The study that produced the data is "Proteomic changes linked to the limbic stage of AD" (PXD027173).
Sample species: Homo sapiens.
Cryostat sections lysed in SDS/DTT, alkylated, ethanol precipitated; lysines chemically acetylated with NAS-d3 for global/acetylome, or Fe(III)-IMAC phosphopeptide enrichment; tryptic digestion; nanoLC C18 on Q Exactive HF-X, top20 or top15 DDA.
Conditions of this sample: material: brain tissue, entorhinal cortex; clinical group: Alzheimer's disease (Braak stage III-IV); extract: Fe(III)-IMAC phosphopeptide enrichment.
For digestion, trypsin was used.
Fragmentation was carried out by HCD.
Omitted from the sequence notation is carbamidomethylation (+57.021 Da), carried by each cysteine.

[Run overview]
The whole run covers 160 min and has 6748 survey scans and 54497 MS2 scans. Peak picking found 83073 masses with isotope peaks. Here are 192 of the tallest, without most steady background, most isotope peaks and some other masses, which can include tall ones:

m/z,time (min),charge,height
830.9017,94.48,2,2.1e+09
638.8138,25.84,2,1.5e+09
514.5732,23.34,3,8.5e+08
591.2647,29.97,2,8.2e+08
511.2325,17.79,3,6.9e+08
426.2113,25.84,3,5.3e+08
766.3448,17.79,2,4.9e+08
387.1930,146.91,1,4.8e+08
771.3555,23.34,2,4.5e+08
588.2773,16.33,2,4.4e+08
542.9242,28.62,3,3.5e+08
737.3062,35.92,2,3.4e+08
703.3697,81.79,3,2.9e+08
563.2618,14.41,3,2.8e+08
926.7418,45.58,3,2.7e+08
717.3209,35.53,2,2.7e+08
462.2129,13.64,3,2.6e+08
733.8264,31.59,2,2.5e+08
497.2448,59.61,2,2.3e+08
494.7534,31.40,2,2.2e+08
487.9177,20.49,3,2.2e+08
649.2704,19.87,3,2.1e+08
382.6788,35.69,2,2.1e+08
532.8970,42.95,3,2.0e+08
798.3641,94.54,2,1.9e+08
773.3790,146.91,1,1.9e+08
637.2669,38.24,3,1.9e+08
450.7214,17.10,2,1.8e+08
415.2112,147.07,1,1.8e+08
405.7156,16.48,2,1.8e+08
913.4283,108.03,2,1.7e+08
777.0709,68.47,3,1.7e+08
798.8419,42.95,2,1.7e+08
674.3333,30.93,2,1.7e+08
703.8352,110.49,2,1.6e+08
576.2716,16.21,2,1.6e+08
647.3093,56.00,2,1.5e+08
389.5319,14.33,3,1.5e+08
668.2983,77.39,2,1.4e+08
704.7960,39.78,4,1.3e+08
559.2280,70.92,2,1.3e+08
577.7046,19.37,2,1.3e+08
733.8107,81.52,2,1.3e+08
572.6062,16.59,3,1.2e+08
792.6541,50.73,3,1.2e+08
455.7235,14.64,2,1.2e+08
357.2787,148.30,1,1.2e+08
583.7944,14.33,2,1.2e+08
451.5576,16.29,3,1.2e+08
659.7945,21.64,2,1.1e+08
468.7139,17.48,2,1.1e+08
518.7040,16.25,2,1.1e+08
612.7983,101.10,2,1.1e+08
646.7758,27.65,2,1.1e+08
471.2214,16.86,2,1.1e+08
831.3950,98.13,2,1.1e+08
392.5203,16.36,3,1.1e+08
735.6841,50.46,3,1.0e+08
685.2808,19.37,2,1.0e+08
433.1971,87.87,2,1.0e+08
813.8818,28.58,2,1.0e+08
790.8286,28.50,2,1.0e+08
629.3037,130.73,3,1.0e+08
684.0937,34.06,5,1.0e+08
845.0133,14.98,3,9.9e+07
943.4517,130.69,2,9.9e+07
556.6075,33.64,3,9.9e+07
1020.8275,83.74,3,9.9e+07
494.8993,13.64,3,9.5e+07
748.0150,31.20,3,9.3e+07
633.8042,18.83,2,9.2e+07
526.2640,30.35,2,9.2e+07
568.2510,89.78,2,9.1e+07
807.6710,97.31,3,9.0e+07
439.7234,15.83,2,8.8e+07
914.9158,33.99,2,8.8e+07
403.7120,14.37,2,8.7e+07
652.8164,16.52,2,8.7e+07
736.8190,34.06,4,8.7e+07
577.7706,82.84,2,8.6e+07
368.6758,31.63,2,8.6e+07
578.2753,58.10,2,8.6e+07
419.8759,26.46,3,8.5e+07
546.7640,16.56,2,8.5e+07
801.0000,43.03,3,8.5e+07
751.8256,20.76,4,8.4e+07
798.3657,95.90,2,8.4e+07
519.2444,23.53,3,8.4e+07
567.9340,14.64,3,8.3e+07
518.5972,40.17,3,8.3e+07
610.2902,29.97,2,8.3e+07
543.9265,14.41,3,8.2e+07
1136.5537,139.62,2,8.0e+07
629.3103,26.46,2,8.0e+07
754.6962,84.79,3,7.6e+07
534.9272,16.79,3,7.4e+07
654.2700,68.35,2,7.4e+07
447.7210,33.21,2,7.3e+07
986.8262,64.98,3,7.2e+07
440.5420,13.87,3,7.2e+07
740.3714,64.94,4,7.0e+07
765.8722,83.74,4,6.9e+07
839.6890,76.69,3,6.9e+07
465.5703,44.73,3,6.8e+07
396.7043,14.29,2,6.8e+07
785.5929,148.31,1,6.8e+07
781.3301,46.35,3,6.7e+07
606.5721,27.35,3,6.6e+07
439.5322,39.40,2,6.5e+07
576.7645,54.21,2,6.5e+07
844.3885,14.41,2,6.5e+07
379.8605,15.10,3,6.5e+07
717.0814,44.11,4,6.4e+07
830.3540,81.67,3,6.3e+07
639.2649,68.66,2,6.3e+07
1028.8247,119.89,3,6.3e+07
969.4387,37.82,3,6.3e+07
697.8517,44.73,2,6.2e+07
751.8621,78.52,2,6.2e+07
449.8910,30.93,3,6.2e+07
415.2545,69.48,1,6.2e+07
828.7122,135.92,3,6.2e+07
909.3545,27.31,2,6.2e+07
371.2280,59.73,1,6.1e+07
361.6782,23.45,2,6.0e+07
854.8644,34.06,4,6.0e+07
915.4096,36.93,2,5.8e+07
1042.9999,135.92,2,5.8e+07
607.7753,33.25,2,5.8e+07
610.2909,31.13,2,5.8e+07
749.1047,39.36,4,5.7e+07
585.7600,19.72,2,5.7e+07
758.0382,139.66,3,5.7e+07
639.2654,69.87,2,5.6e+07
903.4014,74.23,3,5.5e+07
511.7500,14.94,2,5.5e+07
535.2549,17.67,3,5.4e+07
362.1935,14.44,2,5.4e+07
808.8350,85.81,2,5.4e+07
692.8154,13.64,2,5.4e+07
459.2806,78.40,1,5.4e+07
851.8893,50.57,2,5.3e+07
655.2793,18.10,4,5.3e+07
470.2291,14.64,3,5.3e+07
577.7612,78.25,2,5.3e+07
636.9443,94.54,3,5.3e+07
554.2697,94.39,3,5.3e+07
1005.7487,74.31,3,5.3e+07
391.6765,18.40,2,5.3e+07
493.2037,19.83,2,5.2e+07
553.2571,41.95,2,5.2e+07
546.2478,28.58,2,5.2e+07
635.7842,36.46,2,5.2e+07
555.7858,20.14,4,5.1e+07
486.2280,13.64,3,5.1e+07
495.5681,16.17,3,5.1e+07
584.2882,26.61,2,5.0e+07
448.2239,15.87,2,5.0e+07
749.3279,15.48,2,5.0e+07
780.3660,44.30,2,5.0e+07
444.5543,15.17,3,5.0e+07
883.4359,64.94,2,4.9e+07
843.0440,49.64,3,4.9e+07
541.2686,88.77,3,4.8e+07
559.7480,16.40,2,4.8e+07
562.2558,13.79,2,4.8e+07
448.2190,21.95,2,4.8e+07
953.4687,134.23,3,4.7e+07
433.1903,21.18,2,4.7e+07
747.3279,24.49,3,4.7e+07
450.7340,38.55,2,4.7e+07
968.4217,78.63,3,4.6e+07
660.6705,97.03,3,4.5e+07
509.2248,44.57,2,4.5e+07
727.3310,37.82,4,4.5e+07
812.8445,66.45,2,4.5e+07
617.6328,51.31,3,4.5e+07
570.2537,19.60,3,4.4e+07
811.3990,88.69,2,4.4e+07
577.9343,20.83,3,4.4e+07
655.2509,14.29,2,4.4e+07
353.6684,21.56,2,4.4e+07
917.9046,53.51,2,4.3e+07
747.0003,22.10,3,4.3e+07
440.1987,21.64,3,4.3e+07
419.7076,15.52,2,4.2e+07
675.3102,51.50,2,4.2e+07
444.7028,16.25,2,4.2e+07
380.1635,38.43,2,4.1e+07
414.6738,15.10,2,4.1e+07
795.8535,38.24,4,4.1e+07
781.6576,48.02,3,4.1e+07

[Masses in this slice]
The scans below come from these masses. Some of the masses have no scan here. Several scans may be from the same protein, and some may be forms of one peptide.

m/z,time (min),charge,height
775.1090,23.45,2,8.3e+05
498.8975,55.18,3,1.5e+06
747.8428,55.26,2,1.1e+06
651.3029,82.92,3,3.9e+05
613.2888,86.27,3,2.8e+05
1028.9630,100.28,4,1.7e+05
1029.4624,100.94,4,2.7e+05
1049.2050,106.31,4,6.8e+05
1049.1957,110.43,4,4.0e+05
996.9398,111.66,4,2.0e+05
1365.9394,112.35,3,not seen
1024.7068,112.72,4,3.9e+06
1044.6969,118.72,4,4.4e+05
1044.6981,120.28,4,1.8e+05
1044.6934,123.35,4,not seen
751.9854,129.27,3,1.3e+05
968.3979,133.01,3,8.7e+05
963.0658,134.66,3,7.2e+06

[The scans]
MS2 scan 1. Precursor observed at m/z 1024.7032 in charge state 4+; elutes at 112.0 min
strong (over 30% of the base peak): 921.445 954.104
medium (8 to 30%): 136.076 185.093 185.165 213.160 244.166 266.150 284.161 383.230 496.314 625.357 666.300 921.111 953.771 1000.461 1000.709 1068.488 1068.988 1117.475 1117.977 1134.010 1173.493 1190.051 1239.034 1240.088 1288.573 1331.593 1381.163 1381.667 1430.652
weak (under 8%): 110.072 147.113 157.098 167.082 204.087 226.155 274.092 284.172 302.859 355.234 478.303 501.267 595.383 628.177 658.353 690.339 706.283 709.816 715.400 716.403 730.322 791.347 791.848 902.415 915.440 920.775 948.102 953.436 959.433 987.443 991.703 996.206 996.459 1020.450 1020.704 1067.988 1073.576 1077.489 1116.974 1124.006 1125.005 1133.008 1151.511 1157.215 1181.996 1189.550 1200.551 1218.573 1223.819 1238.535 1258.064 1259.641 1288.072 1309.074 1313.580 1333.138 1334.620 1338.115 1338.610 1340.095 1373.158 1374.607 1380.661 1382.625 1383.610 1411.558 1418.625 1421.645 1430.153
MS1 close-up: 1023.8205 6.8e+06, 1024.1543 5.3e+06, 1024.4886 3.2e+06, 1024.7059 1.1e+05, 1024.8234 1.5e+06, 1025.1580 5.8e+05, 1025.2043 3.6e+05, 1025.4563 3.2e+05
Possible sequences:
* (-17.03)-QS(+79.97)PDHPTVGAGVLHITENGPTEVDYSPSDMQDSSLSHK [0.55]
* (-17.03)-QSPDHPTVGAGVLHIT(+79.97)ENGPTEVDYSPSDMQDSSLSHK [0.20]
* (-17.03)-QSPDHPTVGAGVLHITENGPT(+79.97)EVDYSPSDMQDSSLSHK [0.10]
* another sequence or form [0.15]
The peaks do not settle the modification site.
Protein: Microtubule-associated protein 1B (MAP1B, P46821)
Ions assigned (best match):
- 110.072: immonium H
- 136.076: immonium Y
- 147.113: y1
- 284.172: y2
- 628.177: b5
- 658.353: y6
- 666.300: y12^2
- 709.816: y13^2
- 730.322: b14^2
- 791.347: y14^2
- 791.848: y14^2 M+1
- 987.443: b19^2
- 1020.450: parent-17^4
- 1020.704: parent-17^4 M+1
- 1077.489: b21-18^2
- 1200.551: b23^2
- 1258.064: b24^2
- 1313.580: y12-18
- 1331.593: y12
- 1374.607: b26-17^2
- 1418.625: y13

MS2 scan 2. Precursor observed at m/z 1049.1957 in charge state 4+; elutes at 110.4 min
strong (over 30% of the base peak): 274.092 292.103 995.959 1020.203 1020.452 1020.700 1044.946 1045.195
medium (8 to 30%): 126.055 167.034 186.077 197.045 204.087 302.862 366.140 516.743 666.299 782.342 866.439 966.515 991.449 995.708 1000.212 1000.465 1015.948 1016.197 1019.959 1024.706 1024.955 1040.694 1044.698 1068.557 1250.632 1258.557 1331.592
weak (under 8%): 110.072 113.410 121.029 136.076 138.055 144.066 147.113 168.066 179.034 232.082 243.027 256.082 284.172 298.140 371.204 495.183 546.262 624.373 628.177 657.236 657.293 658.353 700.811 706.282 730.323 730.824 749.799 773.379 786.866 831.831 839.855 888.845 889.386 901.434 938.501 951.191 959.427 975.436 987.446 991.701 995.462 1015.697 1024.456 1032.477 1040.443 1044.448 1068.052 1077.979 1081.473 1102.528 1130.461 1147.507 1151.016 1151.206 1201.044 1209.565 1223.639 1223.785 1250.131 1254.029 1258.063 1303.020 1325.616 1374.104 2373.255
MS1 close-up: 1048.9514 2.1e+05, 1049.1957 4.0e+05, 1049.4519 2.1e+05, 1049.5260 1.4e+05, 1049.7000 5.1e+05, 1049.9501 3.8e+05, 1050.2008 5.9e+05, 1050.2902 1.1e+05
Possible sequences:
* QSPDHPT(+79.97)VGAGVLHITEN(+0.98)GPTEVDYS(+79.97)PSDMQDSSLSHK [0.65]
* QS(+79.97)PDHPTVGAGVLHITENGPTEVDYS(+79.97)PSDMQDSSLSHK with an M+1 precursor [0.20]
Protein: Microtubule-associated protein 1B (MAP1B, P46821)
Ions assigned (best match):
- 110.072: immonium H
- 136.076: immonium Y
- 147.113: y1
- 284.172: y2
- 371.204: y3
- 516.743: y9^2
- 657.293: y12-18^2
- 658.353: y6
- 666.299: y12^2
- 700.811: y13-98^2
- 730.323: b14-17^2
- 730.824: b14-17^2 M+1
- 749.799: y13^2
- 773.379: y7
- 782.342: y14-98^2
- 786.866: b15-17^2
- 839.855: y15-98^2
- 888.845: y15^2
- 889.386: y16-98^2
- 901.434: y8
- 959.427: b18-17^2
- 987.446: b19-18^2
- 1024.706: parent-98^4
- 1024.955: parent-98^4 M+1
- 1032.477: y9
- 1044.698: parent-18^4
- 1044.946: parent-17^4
- 1045.195: parent-17^4 M+1
- 1081.473: y20-98^2
- 1130.461: y20^2
- 1147.507: y10
- 1151.016: b22-18^2
- 1201.044: b23-17^2
- 1209.565: b23^2
- 1254.029: y23-98^2
- 1258.063: b24-18^2
- 1258.557: b24-17^2
- 1303.020: y23^2
- 1331.592: y12

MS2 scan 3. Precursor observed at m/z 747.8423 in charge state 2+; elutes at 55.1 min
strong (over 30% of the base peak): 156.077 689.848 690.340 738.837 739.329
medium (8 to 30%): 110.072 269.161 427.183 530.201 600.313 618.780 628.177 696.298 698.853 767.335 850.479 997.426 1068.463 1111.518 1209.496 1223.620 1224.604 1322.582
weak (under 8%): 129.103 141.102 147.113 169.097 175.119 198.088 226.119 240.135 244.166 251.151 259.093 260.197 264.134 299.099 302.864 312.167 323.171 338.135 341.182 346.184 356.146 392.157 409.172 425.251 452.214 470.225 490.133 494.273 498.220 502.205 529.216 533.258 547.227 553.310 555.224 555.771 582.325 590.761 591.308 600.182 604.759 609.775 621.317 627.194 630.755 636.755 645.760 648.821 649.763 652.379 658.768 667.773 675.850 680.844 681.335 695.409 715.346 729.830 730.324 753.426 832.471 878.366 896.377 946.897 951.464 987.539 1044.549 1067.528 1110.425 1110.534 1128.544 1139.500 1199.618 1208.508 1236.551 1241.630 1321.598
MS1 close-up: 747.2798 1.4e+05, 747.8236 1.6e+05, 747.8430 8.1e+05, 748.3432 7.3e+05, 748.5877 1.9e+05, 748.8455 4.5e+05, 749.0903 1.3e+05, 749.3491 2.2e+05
Possible sequences:
* QS(+79.97)PDHPTVGAGVLH [0.99]
Protein: Microtubule-associated protein 1B (MAP1B, P46821)
Ions assigned:
- 110.072: immonium H
- 156.077: y1
- 198.088: b2-98
- 251.151: y2-18
- 269.161: y2
- 425.251: y4
- 490.133: b4-18
- 494.273: y10^2
- 547.227: b5-98
- 553.310: y6
- 555.224: b11-18^2
- 591.308: y12-18^2
- 600.313: y12^2
- 604.759: b12-18^2
- 621.317: b13-98^2
- 627.194: b5-18
- 628.177: b5-17
- 652.379: y7
- 698.853: parent-98^2
- 738.837: parent-18^2
- 739.329: parent-17^2
- 753.426: y8
- 832.471: y9-18
- 850.479: y9
- 987.539: y10
- 1110.425: b11-17
- 1128.544: b12-98
- 1199.618: y12
- 1208.508: b12-18
- 1209.496: b12-17
- 1241.630: b13-98
- 1321.598: b13-18
- 1322.582: b13-17

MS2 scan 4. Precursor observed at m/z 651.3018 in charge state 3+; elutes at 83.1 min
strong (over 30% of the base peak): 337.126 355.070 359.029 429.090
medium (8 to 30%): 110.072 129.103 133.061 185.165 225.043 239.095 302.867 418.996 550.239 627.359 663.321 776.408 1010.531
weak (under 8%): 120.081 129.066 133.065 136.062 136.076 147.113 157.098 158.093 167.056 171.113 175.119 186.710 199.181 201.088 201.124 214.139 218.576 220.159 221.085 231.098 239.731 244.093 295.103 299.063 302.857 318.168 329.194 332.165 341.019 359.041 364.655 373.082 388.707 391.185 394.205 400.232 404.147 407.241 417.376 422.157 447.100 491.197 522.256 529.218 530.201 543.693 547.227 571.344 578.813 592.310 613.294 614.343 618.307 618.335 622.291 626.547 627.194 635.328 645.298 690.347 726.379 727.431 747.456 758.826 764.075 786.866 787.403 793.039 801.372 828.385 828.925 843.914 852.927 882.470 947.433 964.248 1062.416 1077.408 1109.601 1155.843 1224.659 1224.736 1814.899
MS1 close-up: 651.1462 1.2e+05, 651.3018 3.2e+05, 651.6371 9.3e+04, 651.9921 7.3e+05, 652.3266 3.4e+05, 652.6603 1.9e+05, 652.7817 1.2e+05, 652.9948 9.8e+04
Relative to scan 3, the neutral mass is about 457.21 Da heavier. Shifted by that mass: that scan's y1 to 613.294 (y5 here), y2 to 726.379 (y6 here), y4 to 882.470 (y8 here), y6 to 1010.531 (y10 here), y7 to 1109.601 (y11 here).
Possible sequences:
* QS(+79.97)PDHPTVGAGVLHITEN [0.90]
Protein: Microtubule-associated protein 1B (MAP1B, P46821)
Ions assigned:
- 110.072: immonium H
- 133.061: y1
- 244.093: y2-18
- 422.157: b7^2
- 491.197: b9-18^2
- 547.227: b5-98
- 613.294: y5
- 627.194: b5-18
- 645.298: parent-18^3
- 726.379: y6
- 786.866: b15-17^2
- 828.925: y16^2
- 882.470: y8
- 1010.531: y10
- 1109.601: y11

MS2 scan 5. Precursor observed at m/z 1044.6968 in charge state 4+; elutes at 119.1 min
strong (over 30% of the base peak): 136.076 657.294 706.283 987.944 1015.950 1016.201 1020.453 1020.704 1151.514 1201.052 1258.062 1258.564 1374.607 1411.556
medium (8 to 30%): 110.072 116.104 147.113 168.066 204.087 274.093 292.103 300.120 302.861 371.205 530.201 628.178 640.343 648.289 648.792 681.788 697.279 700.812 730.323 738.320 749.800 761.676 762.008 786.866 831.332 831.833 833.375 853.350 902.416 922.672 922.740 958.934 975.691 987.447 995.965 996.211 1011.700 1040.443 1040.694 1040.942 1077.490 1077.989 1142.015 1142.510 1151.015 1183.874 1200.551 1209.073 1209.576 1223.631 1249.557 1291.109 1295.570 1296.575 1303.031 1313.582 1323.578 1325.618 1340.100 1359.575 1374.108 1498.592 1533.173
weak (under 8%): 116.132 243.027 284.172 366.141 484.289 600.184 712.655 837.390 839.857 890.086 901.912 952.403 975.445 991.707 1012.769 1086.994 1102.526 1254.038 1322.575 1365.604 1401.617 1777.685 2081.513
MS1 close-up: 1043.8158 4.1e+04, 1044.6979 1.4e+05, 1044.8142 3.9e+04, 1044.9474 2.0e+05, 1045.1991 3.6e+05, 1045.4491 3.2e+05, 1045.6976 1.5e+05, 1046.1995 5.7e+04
Possible sequences:
* (-17.03)-QS(+79.97)PDHPTVGAGVLHITENGPTEVDYSPSDMQDSS(+79.97)LSHK [0.50]
* (-17.03)-QS(+79.97)PDHPTVGAGVLHITENGPTEVDYSPSDMQDS(+79.97)SLSHK [0.45]
The peaks do not settle the modification site.
Protein: Microtubule-associated protein 1B (MAP1B, P46821)
Ions assigned (best match):
- 110.072: immonium H
- 136.076: immonium Y
- 147.113: y1
- 284.172: y2
- 300.120: internal-PSD
- 371.205: y3
- 484.289: y4
- 530.201: b5-98
- 600.184: a5
- 628.178: b5
- 640.343: y6-98
- 657.294: y12-98^2
- 697.279: y12-18^2
- 700.812: y13-98^2
- 706.283: y12^2
- 730.323: b14^2
- 738.320: y6
- 749.800: y13^2
- 786.866: b15^2
- 831.332: y14^2
- 831.833: y14^2 M+1
- 837.390: b16^2
- 839.857: y15-98^2
- 853.350: y7
- 901.912: b17^2
- 902.416: b17^2 M+1
- 958.934: b18^2
- 987.447: b19^2
- 1040.443: parent-17^4
- 1040.694: parent-17^4 M+1
- 1040.942: parent-17^4 M+2
- 1077.490: b21-18^2
- 1077.989: b21-17^2
- 1142.015: b22-18^2
- 1142.510: b22-17^2
- 1151.015: b22^2
- 1151.514: b22^2 M+1
- 1200.551: b23^2
- 1201.052: b23^2 M+1
- 1209.073: b24-98^2
- 1209.576: b24-98^2 M+1
- 1249.557: b24-17^2
- 1258.062: b24^2
- 1258.564: b24^2 M+1
- 1313.582: y12-98
- 1322.575: b13
- 1323.578: b13 M+1
- 1374.108: b26-18^2
- 1374.607: b26-17^2
- 1411.556: y12
- 1498.592: y13

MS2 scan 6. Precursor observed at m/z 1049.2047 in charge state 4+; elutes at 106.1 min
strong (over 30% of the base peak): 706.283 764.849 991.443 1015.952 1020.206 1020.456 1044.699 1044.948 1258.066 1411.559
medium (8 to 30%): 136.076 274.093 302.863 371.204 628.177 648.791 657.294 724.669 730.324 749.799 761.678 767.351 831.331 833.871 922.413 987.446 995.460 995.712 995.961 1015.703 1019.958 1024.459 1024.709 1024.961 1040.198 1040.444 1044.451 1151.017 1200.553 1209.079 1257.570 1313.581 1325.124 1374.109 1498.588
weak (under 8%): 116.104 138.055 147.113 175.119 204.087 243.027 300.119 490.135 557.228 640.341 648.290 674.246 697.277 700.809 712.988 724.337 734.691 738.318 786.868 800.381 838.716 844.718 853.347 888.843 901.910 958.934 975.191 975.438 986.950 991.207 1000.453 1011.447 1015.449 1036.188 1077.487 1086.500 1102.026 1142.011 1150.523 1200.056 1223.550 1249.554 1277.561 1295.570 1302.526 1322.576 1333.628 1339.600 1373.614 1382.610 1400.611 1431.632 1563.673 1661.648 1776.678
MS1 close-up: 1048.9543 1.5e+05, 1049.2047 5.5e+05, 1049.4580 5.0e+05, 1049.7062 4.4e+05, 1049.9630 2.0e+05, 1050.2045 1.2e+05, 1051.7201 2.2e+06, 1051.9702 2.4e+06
Possible sequences:
* QS(+79.97)PDHPTVGAGVLHITENGPTEVDYSPSDMQDSS(+79.97)LSHK with an M+1 precursor [0.40]
* QS(+79.97)PDHPTVGAGVLHITENGPTEVDYSPSDMQDS(+79.97)SLSHK with an M+1 precursor [0.40]
* QS(+79.97)PDHPTVGAGVLHITENGPTEVDYSPSDMQDSSLS(+79.97)HK with an M+1 precursor [0.05]
* another sequence or form [0.15]
The peaks do not settle the modification site.
Protein: Microtubule-associated protein 1B (MAP1B, P46821)
Ions assigned (best match):
- 136.076: immonium Y
- 147.113: y1
- 300.119: internal-PSD
- 371.204: y3
- 490.135: b4-18
- 628.177: b5-17
- 640.341: y6-98
- 657.294: y12-98^2
- 674.246: internal-PSDMQD
- 697.277: y12-18^2
- 700.809: y13-98^2
- 706.283: y12^2
- 730.324: b14-17^2
- 738.318: y6
- 749.799: y13^2
- 786.868: b15-17^2
- 831.331: y14^2
- 844.718: b24^3
- 853.347: y7
- 888.843: y15^2
- 901.910: b17-17^2
- 958.934: b18-17^2
- 975.191: y36^4
- 975.438: y36^4 M+1
- 986.950: b19-18^2
- 987.446: b19-17^2
- 995.961: b19^2
- 1024.459: parent-98^4
- 1024.709: parent-98^4 M+1
- 1024.961: parent-98^4 M+2
- 1044.451: parent-18^4
- 1044.699: parent-17^4
- 1044.948: parent-17^4 M+1
- 1086.500: b21-17^2
- 1150.523: b22-18^2
- 1151.017: b22-17^2
- 1200.056: b23-18^2
- 1200.553: b23-17^2
- 1257.570: b24-18^2
- 1258.066: b24-17^2
- 1302.526: y23^2
- 1313.581: y12-98
- 1322.576: b13-17
- 1339.600: b13
- 1382.610: b26-18^2
- 1400.611: y13-98
- 1411.559: y12
- 1431.632: b27-17^2
- 1498.588: y13
- 1563.673: y14-98
- 1661.648: y14
- 1776.678: y15

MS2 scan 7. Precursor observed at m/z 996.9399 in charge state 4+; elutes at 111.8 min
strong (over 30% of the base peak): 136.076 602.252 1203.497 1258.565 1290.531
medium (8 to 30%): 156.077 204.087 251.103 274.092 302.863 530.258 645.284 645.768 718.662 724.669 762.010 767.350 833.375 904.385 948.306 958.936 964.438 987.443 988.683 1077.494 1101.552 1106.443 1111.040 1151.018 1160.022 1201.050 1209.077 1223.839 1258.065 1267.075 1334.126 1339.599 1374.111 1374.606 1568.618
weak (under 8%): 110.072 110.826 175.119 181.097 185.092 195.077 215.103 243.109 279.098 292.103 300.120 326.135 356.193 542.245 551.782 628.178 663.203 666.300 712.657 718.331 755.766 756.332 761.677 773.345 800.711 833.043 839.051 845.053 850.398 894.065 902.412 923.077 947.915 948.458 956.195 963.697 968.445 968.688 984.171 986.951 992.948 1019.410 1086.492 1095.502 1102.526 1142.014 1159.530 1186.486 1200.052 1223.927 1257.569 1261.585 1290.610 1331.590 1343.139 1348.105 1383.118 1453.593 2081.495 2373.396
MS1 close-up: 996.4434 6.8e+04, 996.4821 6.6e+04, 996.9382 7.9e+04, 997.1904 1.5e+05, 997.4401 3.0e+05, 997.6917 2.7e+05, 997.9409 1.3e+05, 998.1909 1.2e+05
Possible sequences:
* QS(+79.97)PDHPTVGAGVLHITENGPTEVDYSPSDMQDSSLSH [0.85]
* another sequence or form [0.15]
Protein: Microtubule-associated protein 1B (MAP1B, P46821)
Ions assigned:
- 110.072: immonium H
- 136.076: immonium Y
- 156.077: y1
- 185.092: internal-SP
- 215.103: internal-VD
- 243.109: y2
- 251.103: internal-YS
- 279.098: internal-DY
- 300.120: internal-PSD
- 356.193: y3
- 530.258: y5
- 542.245: internal-PTEVD
- 602.252: y11^2
- 628.178: b5-17
- 645.284: y6
- 645.768: y12^2
- 773.345: y7
- 904.385: y8
- 958.936: b18-17^2
- 986.951: b19-18^2
- 987.443: b19-17^2
- 1019.410: y9
- 1086.492: b21-17^2
- 1106.443: y10
- 1151.018: b22-17^2
- 1159.530: b22^2
- 1160.022: b22^2 M+1
- 1200.052: b23-18^2
- 1203.497: y11
- 1257.569: b24-18^2
- 1258.065: b24-17^2
- 1258.565: b24-17^2 M+1
- 1290.531: y12
- 1339.599: b13
- 1348.105: b25^2
- 1383.118: b26-17^2
- 1453.593: y13
- 1568.618: y14

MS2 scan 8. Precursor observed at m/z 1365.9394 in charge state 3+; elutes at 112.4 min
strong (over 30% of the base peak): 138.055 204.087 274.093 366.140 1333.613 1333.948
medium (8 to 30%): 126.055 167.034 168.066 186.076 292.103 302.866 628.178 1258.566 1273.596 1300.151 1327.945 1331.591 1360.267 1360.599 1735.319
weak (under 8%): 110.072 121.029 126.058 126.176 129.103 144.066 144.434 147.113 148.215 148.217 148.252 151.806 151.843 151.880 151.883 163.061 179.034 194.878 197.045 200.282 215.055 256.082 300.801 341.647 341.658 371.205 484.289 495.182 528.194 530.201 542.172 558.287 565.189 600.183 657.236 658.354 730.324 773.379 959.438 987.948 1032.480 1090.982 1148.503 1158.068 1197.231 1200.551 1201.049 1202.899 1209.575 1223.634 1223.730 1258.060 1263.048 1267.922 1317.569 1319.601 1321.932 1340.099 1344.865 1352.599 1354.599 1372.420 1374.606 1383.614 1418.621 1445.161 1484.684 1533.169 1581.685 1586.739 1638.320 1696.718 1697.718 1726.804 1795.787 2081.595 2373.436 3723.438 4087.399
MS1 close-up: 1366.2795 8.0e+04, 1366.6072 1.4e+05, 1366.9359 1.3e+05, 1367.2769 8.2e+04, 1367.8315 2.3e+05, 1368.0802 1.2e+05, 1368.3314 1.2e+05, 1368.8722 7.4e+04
Possible sequences:
* (-17.03)-QS(+79.97)PDHPTVGAGVLHITENGPTEVDYSPSDMQDSSLSHK [0.90]
Protein: Microtubule-associated protein 1B (MAP1B, P46821)
Ions assigned:
- 110.072: immonium H
- 129.103: y1-18
- 147.113: y1
- 371.205: y3
- 484.289: y4
- 530.201: b5-98
- 600.183: a5
- 628.178: b5
- 658.354: y6
- 730.324: b14^2
- 773.379: y7
- 1032.480: y9
- 1200.551: b23^2
- 1201.049: b23^2 M+1
- 1258.060: b24^2
- 1331.591: y12
- 1360.267: parent-17^3
- 1360.599: parent-17^3 M+1
- 1374.606: b26-17^2
- 1418.621: y13
- 1484.684: y27-18^2
- 1581.685: y14
- 1696.718: y15
- 1697.718: y15 M+1
- 1795.787: y16

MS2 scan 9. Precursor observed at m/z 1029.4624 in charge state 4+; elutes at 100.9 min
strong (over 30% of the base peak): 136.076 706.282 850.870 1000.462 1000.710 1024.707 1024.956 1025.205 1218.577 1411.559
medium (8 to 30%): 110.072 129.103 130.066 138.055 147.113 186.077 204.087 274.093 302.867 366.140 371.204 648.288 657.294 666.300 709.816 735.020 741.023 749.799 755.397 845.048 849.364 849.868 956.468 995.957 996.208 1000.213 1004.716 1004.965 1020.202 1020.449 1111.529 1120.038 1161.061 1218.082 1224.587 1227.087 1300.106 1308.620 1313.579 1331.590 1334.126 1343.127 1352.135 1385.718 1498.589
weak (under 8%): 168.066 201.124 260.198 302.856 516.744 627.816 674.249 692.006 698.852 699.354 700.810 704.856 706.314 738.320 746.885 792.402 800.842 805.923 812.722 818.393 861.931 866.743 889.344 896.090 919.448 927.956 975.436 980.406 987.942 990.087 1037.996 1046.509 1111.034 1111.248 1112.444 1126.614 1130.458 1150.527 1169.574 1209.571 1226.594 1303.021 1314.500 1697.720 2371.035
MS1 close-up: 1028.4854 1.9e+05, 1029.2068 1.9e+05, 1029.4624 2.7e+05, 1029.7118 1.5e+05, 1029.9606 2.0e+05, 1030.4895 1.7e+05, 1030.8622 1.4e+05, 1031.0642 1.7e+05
Possible sequences:
* QSPDHPTVGAGVLHITEN(+0.98)GPTEVDYSPSDMQDS(+79.97)SLSHK with an M+1 precursor [0.90]
Protein: Microtubule-associated protein 1B (MAP1B, P46821)
Ions assigned:
- 110.072: immonium H
- 129.103: y1-18
- 136.076: immonium Y
- 147.113: y1
- 201.124: internal-TV
- 371.204: y3
- 657.294: y12-98^2
- 674.249: internal-PSDMQD
- 698.852: b14^2
- 699.354: b14^2 M+1
- 700.810: y13-98^2
- 706.282: y12^2
- 738.320: y6
- 746.885: b15-17^2
- 749.799: y13^2
- 755.397: b15^2
- 805.923: b16^2
- 818.393: b24^3
- 861.931: b17-17^2
- 919.448: b18-17^2
- 927.956: b18^2
- 956.468: b19^2
- 975.436: y36^4
- 990.087: y26^3
- 1004.716: parent-98^4
- 1004.965: parent-98^4 M+1
- 1024.707: parent-18^4
- 1024.956: parent-17^4
- 1025.205: parent-17^4 M+1
- 1046.509: b21-18^2
- 1111.034: b22-18^2
- 1111.529: b22-17^2
- 1112.444: y9
- 1120.038: b22^2
- 1130.458: y20^2
- 1161.061: b23-17^2
- 1169.574: b23^2
- 1218.082: b24-18^2
- 1218.577: b24-17^2
- 1227.087: b24^2
- 1300.106: b25-17^2
- 1303.021: y23^2
- 1308.620: b25^2
- 1313.579: y12-98
- 1314.500: y11
- 1343.127: b26-18^2
- 1352.135: b26^2
- 1411.559: y12
- 1498.589: y13

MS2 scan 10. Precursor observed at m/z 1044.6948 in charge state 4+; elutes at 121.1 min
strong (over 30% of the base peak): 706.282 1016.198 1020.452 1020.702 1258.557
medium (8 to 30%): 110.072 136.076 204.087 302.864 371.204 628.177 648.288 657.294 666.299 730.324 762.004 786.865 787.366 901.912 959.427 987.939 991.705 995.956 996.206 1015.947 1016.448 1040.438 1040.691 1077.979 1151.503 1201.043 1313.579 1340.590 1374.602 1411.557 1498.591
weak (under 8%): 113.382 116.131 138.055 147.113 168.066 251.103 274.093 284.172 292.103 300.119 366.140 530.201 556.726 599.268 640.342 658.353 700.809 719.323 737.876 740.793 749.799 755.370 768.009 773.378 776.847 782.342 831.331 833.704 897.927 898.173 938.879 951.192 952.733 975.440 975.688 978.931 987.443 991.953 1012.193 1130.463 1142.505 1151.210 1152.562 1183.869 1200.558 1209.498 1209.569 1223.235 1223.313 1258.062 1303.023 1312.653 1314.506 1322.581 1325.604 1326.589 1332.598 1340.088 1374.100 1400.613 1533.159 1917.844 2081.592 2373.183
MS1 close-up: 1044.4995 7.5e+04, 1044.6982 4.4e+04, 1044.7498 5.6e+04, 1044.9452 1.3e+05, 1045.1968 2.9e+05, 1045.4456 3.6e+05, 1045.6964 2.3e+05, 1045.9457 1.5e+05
Relative to scan 8, the neutral mass is about 79.95 Da heavier. Shared peaks include that scan's b5, b14^2, b23^2, b24^2, y1, y3, y6 and y7. Moved by the same mass: scan 8's y12 to 1411.557, y13 to 1498.591.
Possible sequences:
* (-17.03)-QS(+79.97)PDHPTVGAGVLHITENGPTEVDYSPS(+79.97)DMQDSSLSHK [0.65]
* (-17.03)-QS(+79.97)PDHPTVGAGVLHITENGPTEVDYSPSDMQDS(+79.97)SLSHK [0.10]
* (-17.03)-QS(+79.97)PDHPTVGAGVLHITENGPTEVDYSPSDMQDSS(+79.97)LSHK [0.10]
The peaks do not settle the modification site.
Protein: Microtubule-associated protein 1B (MAP1B, P46821)
Ions assigned (best match):
- 110.072: immonium H
- 136.076: immonium Y
- 147.113: y1
- 284.172: y2
- 371.204: y3
- 530.201: b5-98
- 628.177: b5
- 640.342: y6-18
- 657.294: y12-98^2
- 658.353: y6
- 700.809: y13-98^2
- 706.282: y12^2
- 730.324: b14^2
- 737.876: b15-98^2
- 740.793: y13-18^2
- 749.799: y13^2
- 755.370: y7-18
- 773.378: y7
- 782.342: y14-98^2
- 786.865: b15^2
- 787.366: b15^2 M+1
- 831.331: y14^2
- 901.912: b17^2
- 978.931: b19-17^2
- 987.443: b19^2
- 1040.438: parent-17^4
- 1040.691: parent-17^4 M+1
- 1077.979: b21-17^2
- 1130.463: y20^2
- 1142.505: b22-17^2
- 1200.558: b23^2
- 1209.498: b12
- 1258.062: b24^2
- 1313.579: y12-98
- 1314.506: y11
- 1322.581: b13
- 1374.100: b26-18^2
- 1374.602: b26-17^2
- 1400.613: y13-98
- 1411.557: y12
- 1498.591: y13

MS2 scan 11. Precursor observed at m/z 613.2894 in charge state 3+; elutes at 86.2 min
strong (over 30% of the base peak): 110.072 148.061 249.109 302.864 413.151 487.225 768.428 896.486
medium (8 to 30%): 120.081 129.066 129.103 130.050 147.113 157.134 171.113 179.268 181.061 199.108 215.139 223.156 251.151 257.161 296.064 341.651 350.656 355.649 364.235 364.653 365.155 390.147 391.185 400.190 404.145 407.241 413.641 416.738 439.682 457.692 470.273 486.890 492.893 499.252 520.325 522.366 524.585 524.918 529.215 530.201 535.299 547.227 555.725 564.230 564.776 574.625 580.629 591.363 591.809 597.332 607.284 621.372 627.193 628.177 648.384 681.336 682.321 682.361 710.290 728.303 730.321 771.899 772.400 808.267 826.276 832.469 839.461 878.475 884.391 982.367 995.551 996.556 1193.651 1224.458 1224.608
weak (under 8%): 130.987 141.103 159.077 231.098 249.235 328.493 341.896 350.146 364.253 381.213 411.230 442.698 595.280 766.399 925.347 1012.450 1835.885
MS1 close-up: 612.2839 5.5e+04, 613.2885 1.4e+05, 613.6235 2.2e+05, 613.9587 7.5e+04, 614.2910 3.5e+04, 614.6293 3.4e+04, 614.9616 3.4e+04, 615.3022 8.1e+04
Compared with scan 4, the neutral mass is about 114.04 Da lighter. Shifted by that mass, divided by the ion's charge: scan 4's y5 to 499.252 (y4 here), y8 to 768.428 (y7 here), y10 to 896.486 (y9 here), y11 to 995.551 (y10 here), y16^2 to 771.899 (y15^2 here).
Possible sequences:
* QS(+79.97)PDHPTVGAGVLHITE [0.99]
Protein: Microtubule-associated protein 1B (MAP1B, P46821)
Ions assigned:
- 110.072: immonium H
- 129.066: internal-GA
- 130.050: y1-18
- 148.061: y1
- 171.113: internal-PT-28
- 199.108: internal-PT
- 215.139: internal-IT
- 223.156: internal-LH-28
- 231.098: y2-18
- 249.109: y2
- 251.151: internal-LH
- 296.064: b2
- 350.146: internal-PDH
- 364.235: internal-LHI
- 407.241: internal-GVLH
- 411.230: y8-18^2
- 413.151: b7-18^2
- 413.641: b7-17^2
- 499.252: y4
- 547.227: b5-98
- 564.230: b11^2
- 564.776: b12-98^2
- 580.629: parent-98^3
- 597.332: y12^2
- 607.284: parent-18^3
- 627.193: b5-18
- 628.177: b5-17
- 730.321: b14-17^2
- 768.428: y7
- 771.899: y15^2
- 772.400: y15^2 M+1
- 826.276: b7-17
- 839.461: y8
- 878.475: y9-18
- 896.486: y9
- 925.347: b8-17
- 982.367: b9-17
- 995.551: y10
- 996.556: y10 M+1
- 1193.651: y12

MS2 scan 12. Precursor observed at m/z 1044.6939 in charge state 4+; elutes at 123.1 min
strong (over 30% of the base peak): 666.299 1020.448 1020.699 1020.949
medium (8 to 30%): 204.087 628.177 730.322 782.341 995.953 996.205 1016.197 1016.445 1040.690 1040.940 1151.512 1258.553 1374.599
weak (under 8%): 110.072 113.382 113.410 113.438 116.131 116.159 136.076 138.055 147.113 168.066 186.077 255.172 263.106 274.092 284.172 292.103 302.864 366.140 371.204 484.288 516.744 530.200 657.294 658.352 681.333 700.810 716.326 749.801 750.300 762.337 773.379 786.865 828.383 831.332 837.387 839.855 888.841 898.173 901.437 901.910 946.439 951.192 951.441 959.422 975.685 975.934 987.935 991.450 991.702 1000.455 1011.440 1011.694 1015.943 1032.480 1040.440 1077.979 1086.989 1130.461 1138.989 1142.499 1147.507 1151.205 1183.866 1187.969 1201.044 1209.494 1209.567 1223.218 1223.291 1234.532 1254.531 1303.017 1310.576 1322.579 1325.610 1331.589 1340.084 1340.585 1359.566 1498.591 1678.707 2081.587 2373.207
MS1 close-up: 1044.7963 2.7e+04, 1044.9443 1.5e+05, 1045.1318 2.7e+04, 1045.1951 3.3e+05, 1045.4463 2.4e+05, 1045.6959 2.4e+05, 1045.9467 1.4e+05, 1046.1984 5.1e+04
Against scan 8, the neutral mass is about 79.95 Da heavier. Shared peaks include that scan's b14^2, y1, y3, y4, y6, y7, y9 and y12. Shifted by that mass: scan 8's y13 to 1498.591.
Possible sequences:
* (-17.03)-QS(+79.97)PDHPTVGAGVLHITENGPTEVDYS(+79.97)PSDMQDSSLSHK [0.98]
Protein: Microtubule-associated protein 1B (MAP1B, P46821)
Ions assigned:
- 110.072: immonium H
- 136.076: immonium Y
- 147.113: y1
- 284.172: y2
- 371.204: y3
- 484.288: y4
- 516.744: y9^2
- 530.200: b5-98
- 628.177: b5
- 657.294: y12-18^2
- 658.352: y6
- 666.299: y12^2
- 681.333: b14-98^2
- 700.810: y13-98^2
- 730.322: b14^2
- 749.801: y13^2
- 750.300: y13^2 M+1
- 773.379: y7
- 782.341: y14-98^2
- 786.865: b15^2
- 828.383: b16-18^2
- 831.332: y14^2
- 837.387: b16^2
- 839.855: y15-98^2
- 888.841: y15^2
- 901.437: y8
- 901.910: b17^2
- 1032.480: y9
- 1040.440: parent-17^4
- 1040.690: parent-17^4 M+1
- 1040.940: parent-17^4 M+2
- 1077.979: b21-17^2
- 1130.461: y20^2
- 1142.499: b22-17^2
- 1147.507: y10
- 1209.494: b12
- 1234.532: y11
- 1322.579: b13
- 1331.589: y12
- 1498.591: y13
- 1678.707: y15-98

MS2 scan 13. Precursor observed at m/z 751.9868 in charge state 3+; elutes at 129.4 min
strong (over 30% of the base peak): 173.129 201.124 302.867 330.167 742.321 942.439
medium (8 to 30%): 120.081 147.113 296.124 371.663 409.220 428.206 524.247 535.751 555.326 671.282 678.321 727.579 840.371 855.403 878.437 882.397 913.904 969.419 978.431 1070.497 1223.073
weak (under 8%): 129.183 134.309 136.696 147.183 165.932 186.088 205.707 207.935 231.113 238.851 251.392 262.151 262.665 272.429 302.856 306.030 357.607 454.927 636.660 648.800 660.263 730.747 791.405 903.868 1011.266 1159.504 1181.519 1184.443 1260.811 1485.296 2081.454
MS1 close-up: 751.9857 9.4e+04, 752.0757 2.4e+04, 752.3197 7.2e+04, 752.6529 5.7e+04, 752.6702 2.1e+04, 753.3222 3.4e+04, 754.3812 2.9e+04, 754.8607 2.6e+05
Possible sequences:
* SIEFGQES(+79.97)PEQSLAM(+15.99)DFSR [0.99]
Protein: Microtubule-associated protein 1B (MAP1B, P46821)
Ions assigned:
- 120.081: immonium F
- 173.129: a2
- 186.088: internal-GQ
- 201.124: b2
- 262.151: y2
- 330.167: b3
- 371.663: y6^2
- 409.220: y3
- 428.206: y7^2
- 524.247: y4
- 535.751: y9^2
- 648.800: y11^2
- 671.282: y5
- 678.321: y6-64
- 742.321: y6
- 791.405: y7-64
- 840.371: y15-98^2
- 855.403: y7
- 878.437: y8-64
- 913.904: y16-98^2
- 942.439: y8
- 978.431: y17-98^2
- 1070.497: y9
- 1181.519: y10-18
- 1184.443: b10

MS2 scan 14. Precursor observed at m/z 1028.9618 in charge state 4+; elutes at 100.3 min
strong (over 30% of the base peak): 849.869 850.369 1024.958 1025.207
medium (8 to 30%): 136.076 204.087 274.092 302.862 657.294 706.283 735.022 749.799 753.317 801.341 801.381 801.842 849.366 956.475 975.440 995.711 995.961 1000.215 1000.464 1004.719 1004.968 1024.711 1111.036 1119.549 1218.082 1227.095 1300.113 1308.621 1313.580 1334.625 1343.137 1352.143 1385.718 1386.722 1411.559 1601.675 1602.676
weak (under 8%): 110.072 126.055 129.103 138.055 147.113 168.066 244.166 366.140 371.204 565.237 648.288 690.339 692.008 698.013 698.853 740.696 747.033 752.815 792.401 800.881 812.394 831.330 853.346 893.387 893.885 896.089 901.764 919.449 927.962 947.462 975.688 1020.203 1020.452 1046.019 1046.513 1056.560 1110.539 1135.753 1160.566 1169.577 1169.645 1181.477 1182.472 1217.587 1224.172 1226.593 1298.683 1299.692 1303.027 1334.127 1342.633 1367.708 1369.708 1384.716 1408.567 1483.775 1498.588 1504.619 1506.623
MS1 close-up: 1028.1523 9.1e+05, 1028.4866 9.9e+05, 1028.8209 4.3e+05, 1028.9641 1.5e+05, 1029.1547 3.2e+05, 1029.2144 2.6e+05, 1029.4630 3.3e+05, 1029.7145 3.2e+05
Possible sequences:
* QSPDHPTVGAGVLHITENGPTEVDYSPSDMQDSS(+79.97)LSHK [0.30]
* QSPDHPTVGAGVLHITENGPTEVDYSPSDMQDS(+79.97)SLSHK [0.25]
* another sequence or form [0.45]
The peaks do not settle the modification site.
Protein: Microtubule-associated protein 1B (MAP1B, P46821), if the peptide is right
Ions assigned (best match):
- 110.072: immonium H
- 129.103: y1-18
- 136.076: immonium Y
- 147.113: y1
- 371.204: y3
- 565.237: b5
- 657.294: y12-98^2
- 690.339: b14-17^2
- 698.853: b14^2
- 706.283: y12^2
- 749.799: y13^2
- 831.330: y14^2
- 853.346: y7
- 947.462: b19-17^2
- 1024.711: parent-17^4
- 1024.958: parent-17^4 M+1
- 1025.207: parent-17^4 M+2
- 1046.019: b21-18^2
- 1046.513: b21-17^2
- 1110.539: b22-18^2
- 1111.036: b22-17^2
- 1119.549: b22^2
- 1160.566: b23-17^2
- 1217.587: b24-18^2
- 1218.082: b24-17^2
- 1226.593: b24^2
- 1227.095: b24^2 M+1
- 1313.580: y12-98
- 1342.633: b26-18^2
- 1343.137: b26-17^2
- 1411.559: y12
- 1498.588: y13

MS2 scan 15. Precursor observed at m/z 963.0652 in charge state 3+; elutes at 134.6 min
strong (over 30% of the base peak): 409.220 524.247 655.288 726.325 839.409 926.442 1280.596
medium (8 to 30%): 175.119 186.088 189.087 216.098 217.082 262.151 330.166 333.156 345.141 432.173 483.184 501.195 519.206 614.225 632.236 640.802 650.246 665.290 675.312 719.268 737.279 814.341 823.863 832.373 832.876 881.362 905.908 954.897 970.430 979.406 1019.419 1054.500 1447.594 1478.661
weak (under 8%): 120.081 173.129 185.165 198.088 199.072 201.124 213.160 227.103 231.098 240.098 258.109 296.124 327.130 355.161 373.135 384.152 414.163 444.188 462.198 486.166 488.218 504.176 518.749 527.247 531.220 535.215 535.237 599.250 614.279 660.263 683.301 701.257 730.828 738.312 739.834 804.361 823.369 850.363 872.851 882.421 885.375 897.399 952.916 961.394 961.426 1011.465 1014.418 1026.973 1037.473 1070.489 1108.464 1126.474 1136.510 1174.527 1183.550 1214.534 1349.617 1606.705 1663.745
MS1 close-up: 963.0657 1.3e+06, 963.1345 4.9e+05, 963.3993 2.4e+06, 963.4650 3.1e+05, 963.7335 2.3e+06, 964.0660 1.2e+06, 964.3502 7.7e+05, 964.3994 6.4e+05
Compared with scan 13, this peptide measures about 633.24 Da heavier. Recurring here: scan 13's y2, y3 and y4.
Possible sequences:
* SEQSSMSIEFGQES(+79.97)PEQSLAMDFSR [0.99]
Protein: Microtubule-associated protein 1B (MAP1B, P46821)
Ions assigned:
- 120.081: immonium F
- 173.129: internal-SI-28
- 175.119: y1
- 186.088: internal-GQ
- 189.087: a2
- 198.088: internal-QS-18
- 199.072: b2-18
- 201.124: internal-SI
- 216.098: internal-QS
- 217.082: b2
- 227.103: internal-PE
- 240.098: internal-EQ-18
- 258.109: internal-EQ
- 262.151: y2
- 327.130: b3-18
- 330.166: internal-SIE
- 333.156: internal-FGQ
- 345.141: b3
- 355.161: internal-PEQ
- 409.220: y3
- 414.163: b4-18
- 432.173: b4
- 462.198: internal-EFGQ
- 501.195: b5-18
- 518.749: y9-18^2
- 519.206: b5
- 524.247: y4
- 632.236: b6-18
- 640.802: y11^2
- 650.246: b6
- 655.288: y5
- 675.312: y12-98^2
- 719.268: b7-18
- 726.325: y6
- 737.279: b7
- 739.834: y13-98^2
- 832.373: y15-98^2
- 832.876: y15-98^2 M+1
- 839.409: y7
- 850.363: b8
- 872.851: y15-17^2
- 881.362: y15^2
- 905.908: y16-98^2
- 926.442: y8
- 954.897: y16^2
- 961.394: b9-18
- 970.430: y17-98^2
- 979.406: b9
- 1019.419: y17^2
- 1026.973: y18-98^2
- 1037.473: y9-17
- 1054.500: y9
- 1070.489: y19-98^2
- 1108.464: b10-18
- 1126.474: b10
- 1183.550: y10
- 1280.596: y11
- 1349.617: y12-98
- 1447.594: y12
- 1478.661: y13-98
- 1606.705: y14-98
- 1663.745: y15-98

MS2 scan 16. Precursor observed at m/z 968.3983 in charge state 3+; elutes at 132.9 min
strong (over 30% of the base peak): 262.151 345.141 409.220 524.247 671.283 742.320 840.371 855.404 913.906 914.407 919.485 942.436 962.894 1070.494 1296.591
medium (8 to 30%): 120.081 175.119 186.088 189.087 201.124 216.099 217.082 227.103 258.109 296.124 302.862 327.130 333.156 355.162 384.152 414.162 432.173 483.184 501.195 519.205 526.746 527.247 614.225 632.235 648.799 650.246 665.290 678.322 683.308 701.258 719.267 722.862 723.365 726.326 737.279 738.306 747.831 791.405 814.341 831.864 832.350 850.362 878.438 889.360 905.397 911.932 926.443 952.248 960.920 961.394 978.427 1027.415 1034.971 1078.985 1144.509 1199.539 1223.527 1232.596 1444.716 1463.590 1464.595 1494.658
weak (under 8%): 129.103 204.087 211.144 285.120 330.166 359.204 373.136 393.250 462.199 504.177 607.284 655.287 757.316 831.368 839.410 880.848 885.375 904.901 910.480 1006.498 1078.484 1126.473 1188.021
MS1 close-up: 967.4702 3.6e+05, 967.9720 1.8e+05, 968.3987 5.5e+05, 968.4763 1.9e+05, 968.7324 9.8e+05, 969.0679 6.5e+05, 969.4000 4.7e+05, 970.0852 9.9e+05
Compared with scan 15, this peptide measures about 16.00 Da heavier. Recurring here: that scan's b6, b7, b8, b10, y1, y2, y3 and y4. Moved by the same mass: that scan's y5 to 671.283, y6 to 742.320, y7 to 855.404, y8 to 942.436, y9 to 1070.494.
Possible sequences:
* SEQSSMSIEFGQES(+79.97)PEQSLAM(+15.99)DFSR [0.99]
Protein: Microtubule-associated protein 1B (MAP1B, P46821)
Ions assigned:
- 120.081: immonium F
- 175.119: y1
- 186.088: internal-GQ
- 189.087: a2
- 201.124: internal-SI
- 216.099: internal-QS
- 217.082: b2
- 227.103: internal-PE
- 258.109: internal-EQ
- 262.151: y2
- 327.130: b3-18
- 330.166: internal-SIE
- 333.156: internal-FGQ
- 345.141: b3
- 355.162: internal-PEQ
- 409.220: y3
- 414.162: b4-18
- 432.173: b4
- 462.199: internal-EFGQ
- 501.195: b5-18
- 519.205: b5
- 524.247: y4
- 526.746: y9-18^2
- 527.247: y9-18^2 M+1
- 607.284: y5-64
- 632.235: b6-18
- 648.799: y11^2
- 650.246: b6
- 671.283: y5
- 678.322: y6-64
- 683.308: y12-98^2
- 719.267: b7-18
- 737.279: b7
- 742.320: y6
- 747.831: y13-98^2
- 791.405: y7-64
- 832.350: b8-18
- 840.371: y15-98^2
- 850.362: b8
- 855.404: y7
- 878.438: y8-64
- 880.848: y15-17^2
- 889.360: y15^2
- 913.906: y16-98^2
- 914.407: y16-98^2 M+1
- 942.436: y8
- 961.394: b9-18
- 962.894: y16^2
- 978.427: y17-98^2
- 1006.498: y9-64
- 1027.415: y17^2
- 1034.971: y18-98^2
- 1070.494: y9
- 1078.484: y19-98^2
- 1078.985: y19-98^2 M+1
- 1126.473: b10
- 1199.539: y10
- 1232.596: y11-64
- 1296.591: y11
- 1463.590: y12
- 1464.595: y12 M+1
- 1494.658: y13-98

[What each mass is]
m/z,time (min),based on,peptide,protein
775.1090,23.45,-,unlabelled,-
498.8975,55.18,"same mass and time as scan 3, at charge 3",QS(+79.97)PDHPTVGAGVLH,MAP1B
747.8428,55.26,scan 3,QS(+79.97)PDHPTVGAGVLH,MAP1B
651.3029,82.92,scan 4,QS(+79.97)PDHPTVGAGVLHITEN,MAP1B
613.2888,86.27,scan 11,QS(+79.97)PDHPTVGAGVLHITE,MAP1B
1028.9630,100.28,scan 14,QSPDHPTVGAGVLHITENGPTEVDYSPSDMQDSS(+79.97)LSHK (only a guess),"MAP1B, if the peptide is right"
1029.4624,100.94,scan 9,QSPDHPTVGAGVLHITEN(+0.98)GPTEVDYSPSDMQDS(+79.97)SLSHK with an M+1 precursor,MAP1B
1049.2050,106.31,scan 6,QS(+79.97)PDHPTVGAGVLHITENGPTEVDYSPSDMQDSS(+79.97)LSHK with an M+1 precursor (site uncertain),MAP1B
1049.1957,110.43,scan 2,QSPDHPT(+79.97)VGAGVLHITEN(+0.98)GPTEVDYS(+79.97)PSDMQDSSLSHK (modification uncertain),MAP1B
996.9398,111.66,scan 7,QS(+79.97)PDHPTVGAGVLHITENGPTEVDYSPSDMQDSSLSH,MAP1B
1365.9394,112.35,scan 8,(-17.03)-QS(+79.97)PDHPTVGAGVLHITENGPTEVDYSPSDMQDSSLSHK,MAP1B
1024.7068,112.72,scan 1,(-17.03)-QS(+79.97)PDHPTVGAGVLHITENGPTEVDYSPSDMQDSSLSHK (site uncertain),MAP1B
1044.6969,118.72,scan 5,(-17.03)-QS(+79.97)PDHPTVGAGVLHITENGPTEVDYSPSDMQDSS(+79.97)LSHK (site uncertain),MAP1B
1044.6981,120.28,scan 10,(-17.03)-QS(+79.97)PDHPTVGAGVLHITENGPTEVDYSPS(+79.97)DMQDSSLSHK (site uncertain),MAP1B
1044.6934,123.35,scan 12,(-17.03)-QS(+79.97)PDHPTVGAGVLHITENGPTEVDYS(+79.97)PSDMQDSSLSHK,MAP1B
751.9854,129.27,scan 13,SIEFGQES(+79.97)PEQSLAM(+15.99)DFSR,MAP1B
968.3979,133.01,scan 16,SEQSSMSIEFGQES(+79.97)PEQSLAM(+15.99)DFSR,MAP1B
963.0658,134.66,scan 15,SEQSSMSIEFGQES(+79.97)PEQSLAMDFSR,MAP1B

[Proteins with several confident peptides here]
- Scans 1, 2, 3, 4, 5, 6, 7, 8, 9, 10, 11, 12, 13, 15 and 16: 7 peptides of Microtubule-associated protein 1B (MAP1B, P46821). These scans cover residues 1640-1702 of its 2468 residues. Scan 14 may belong here too.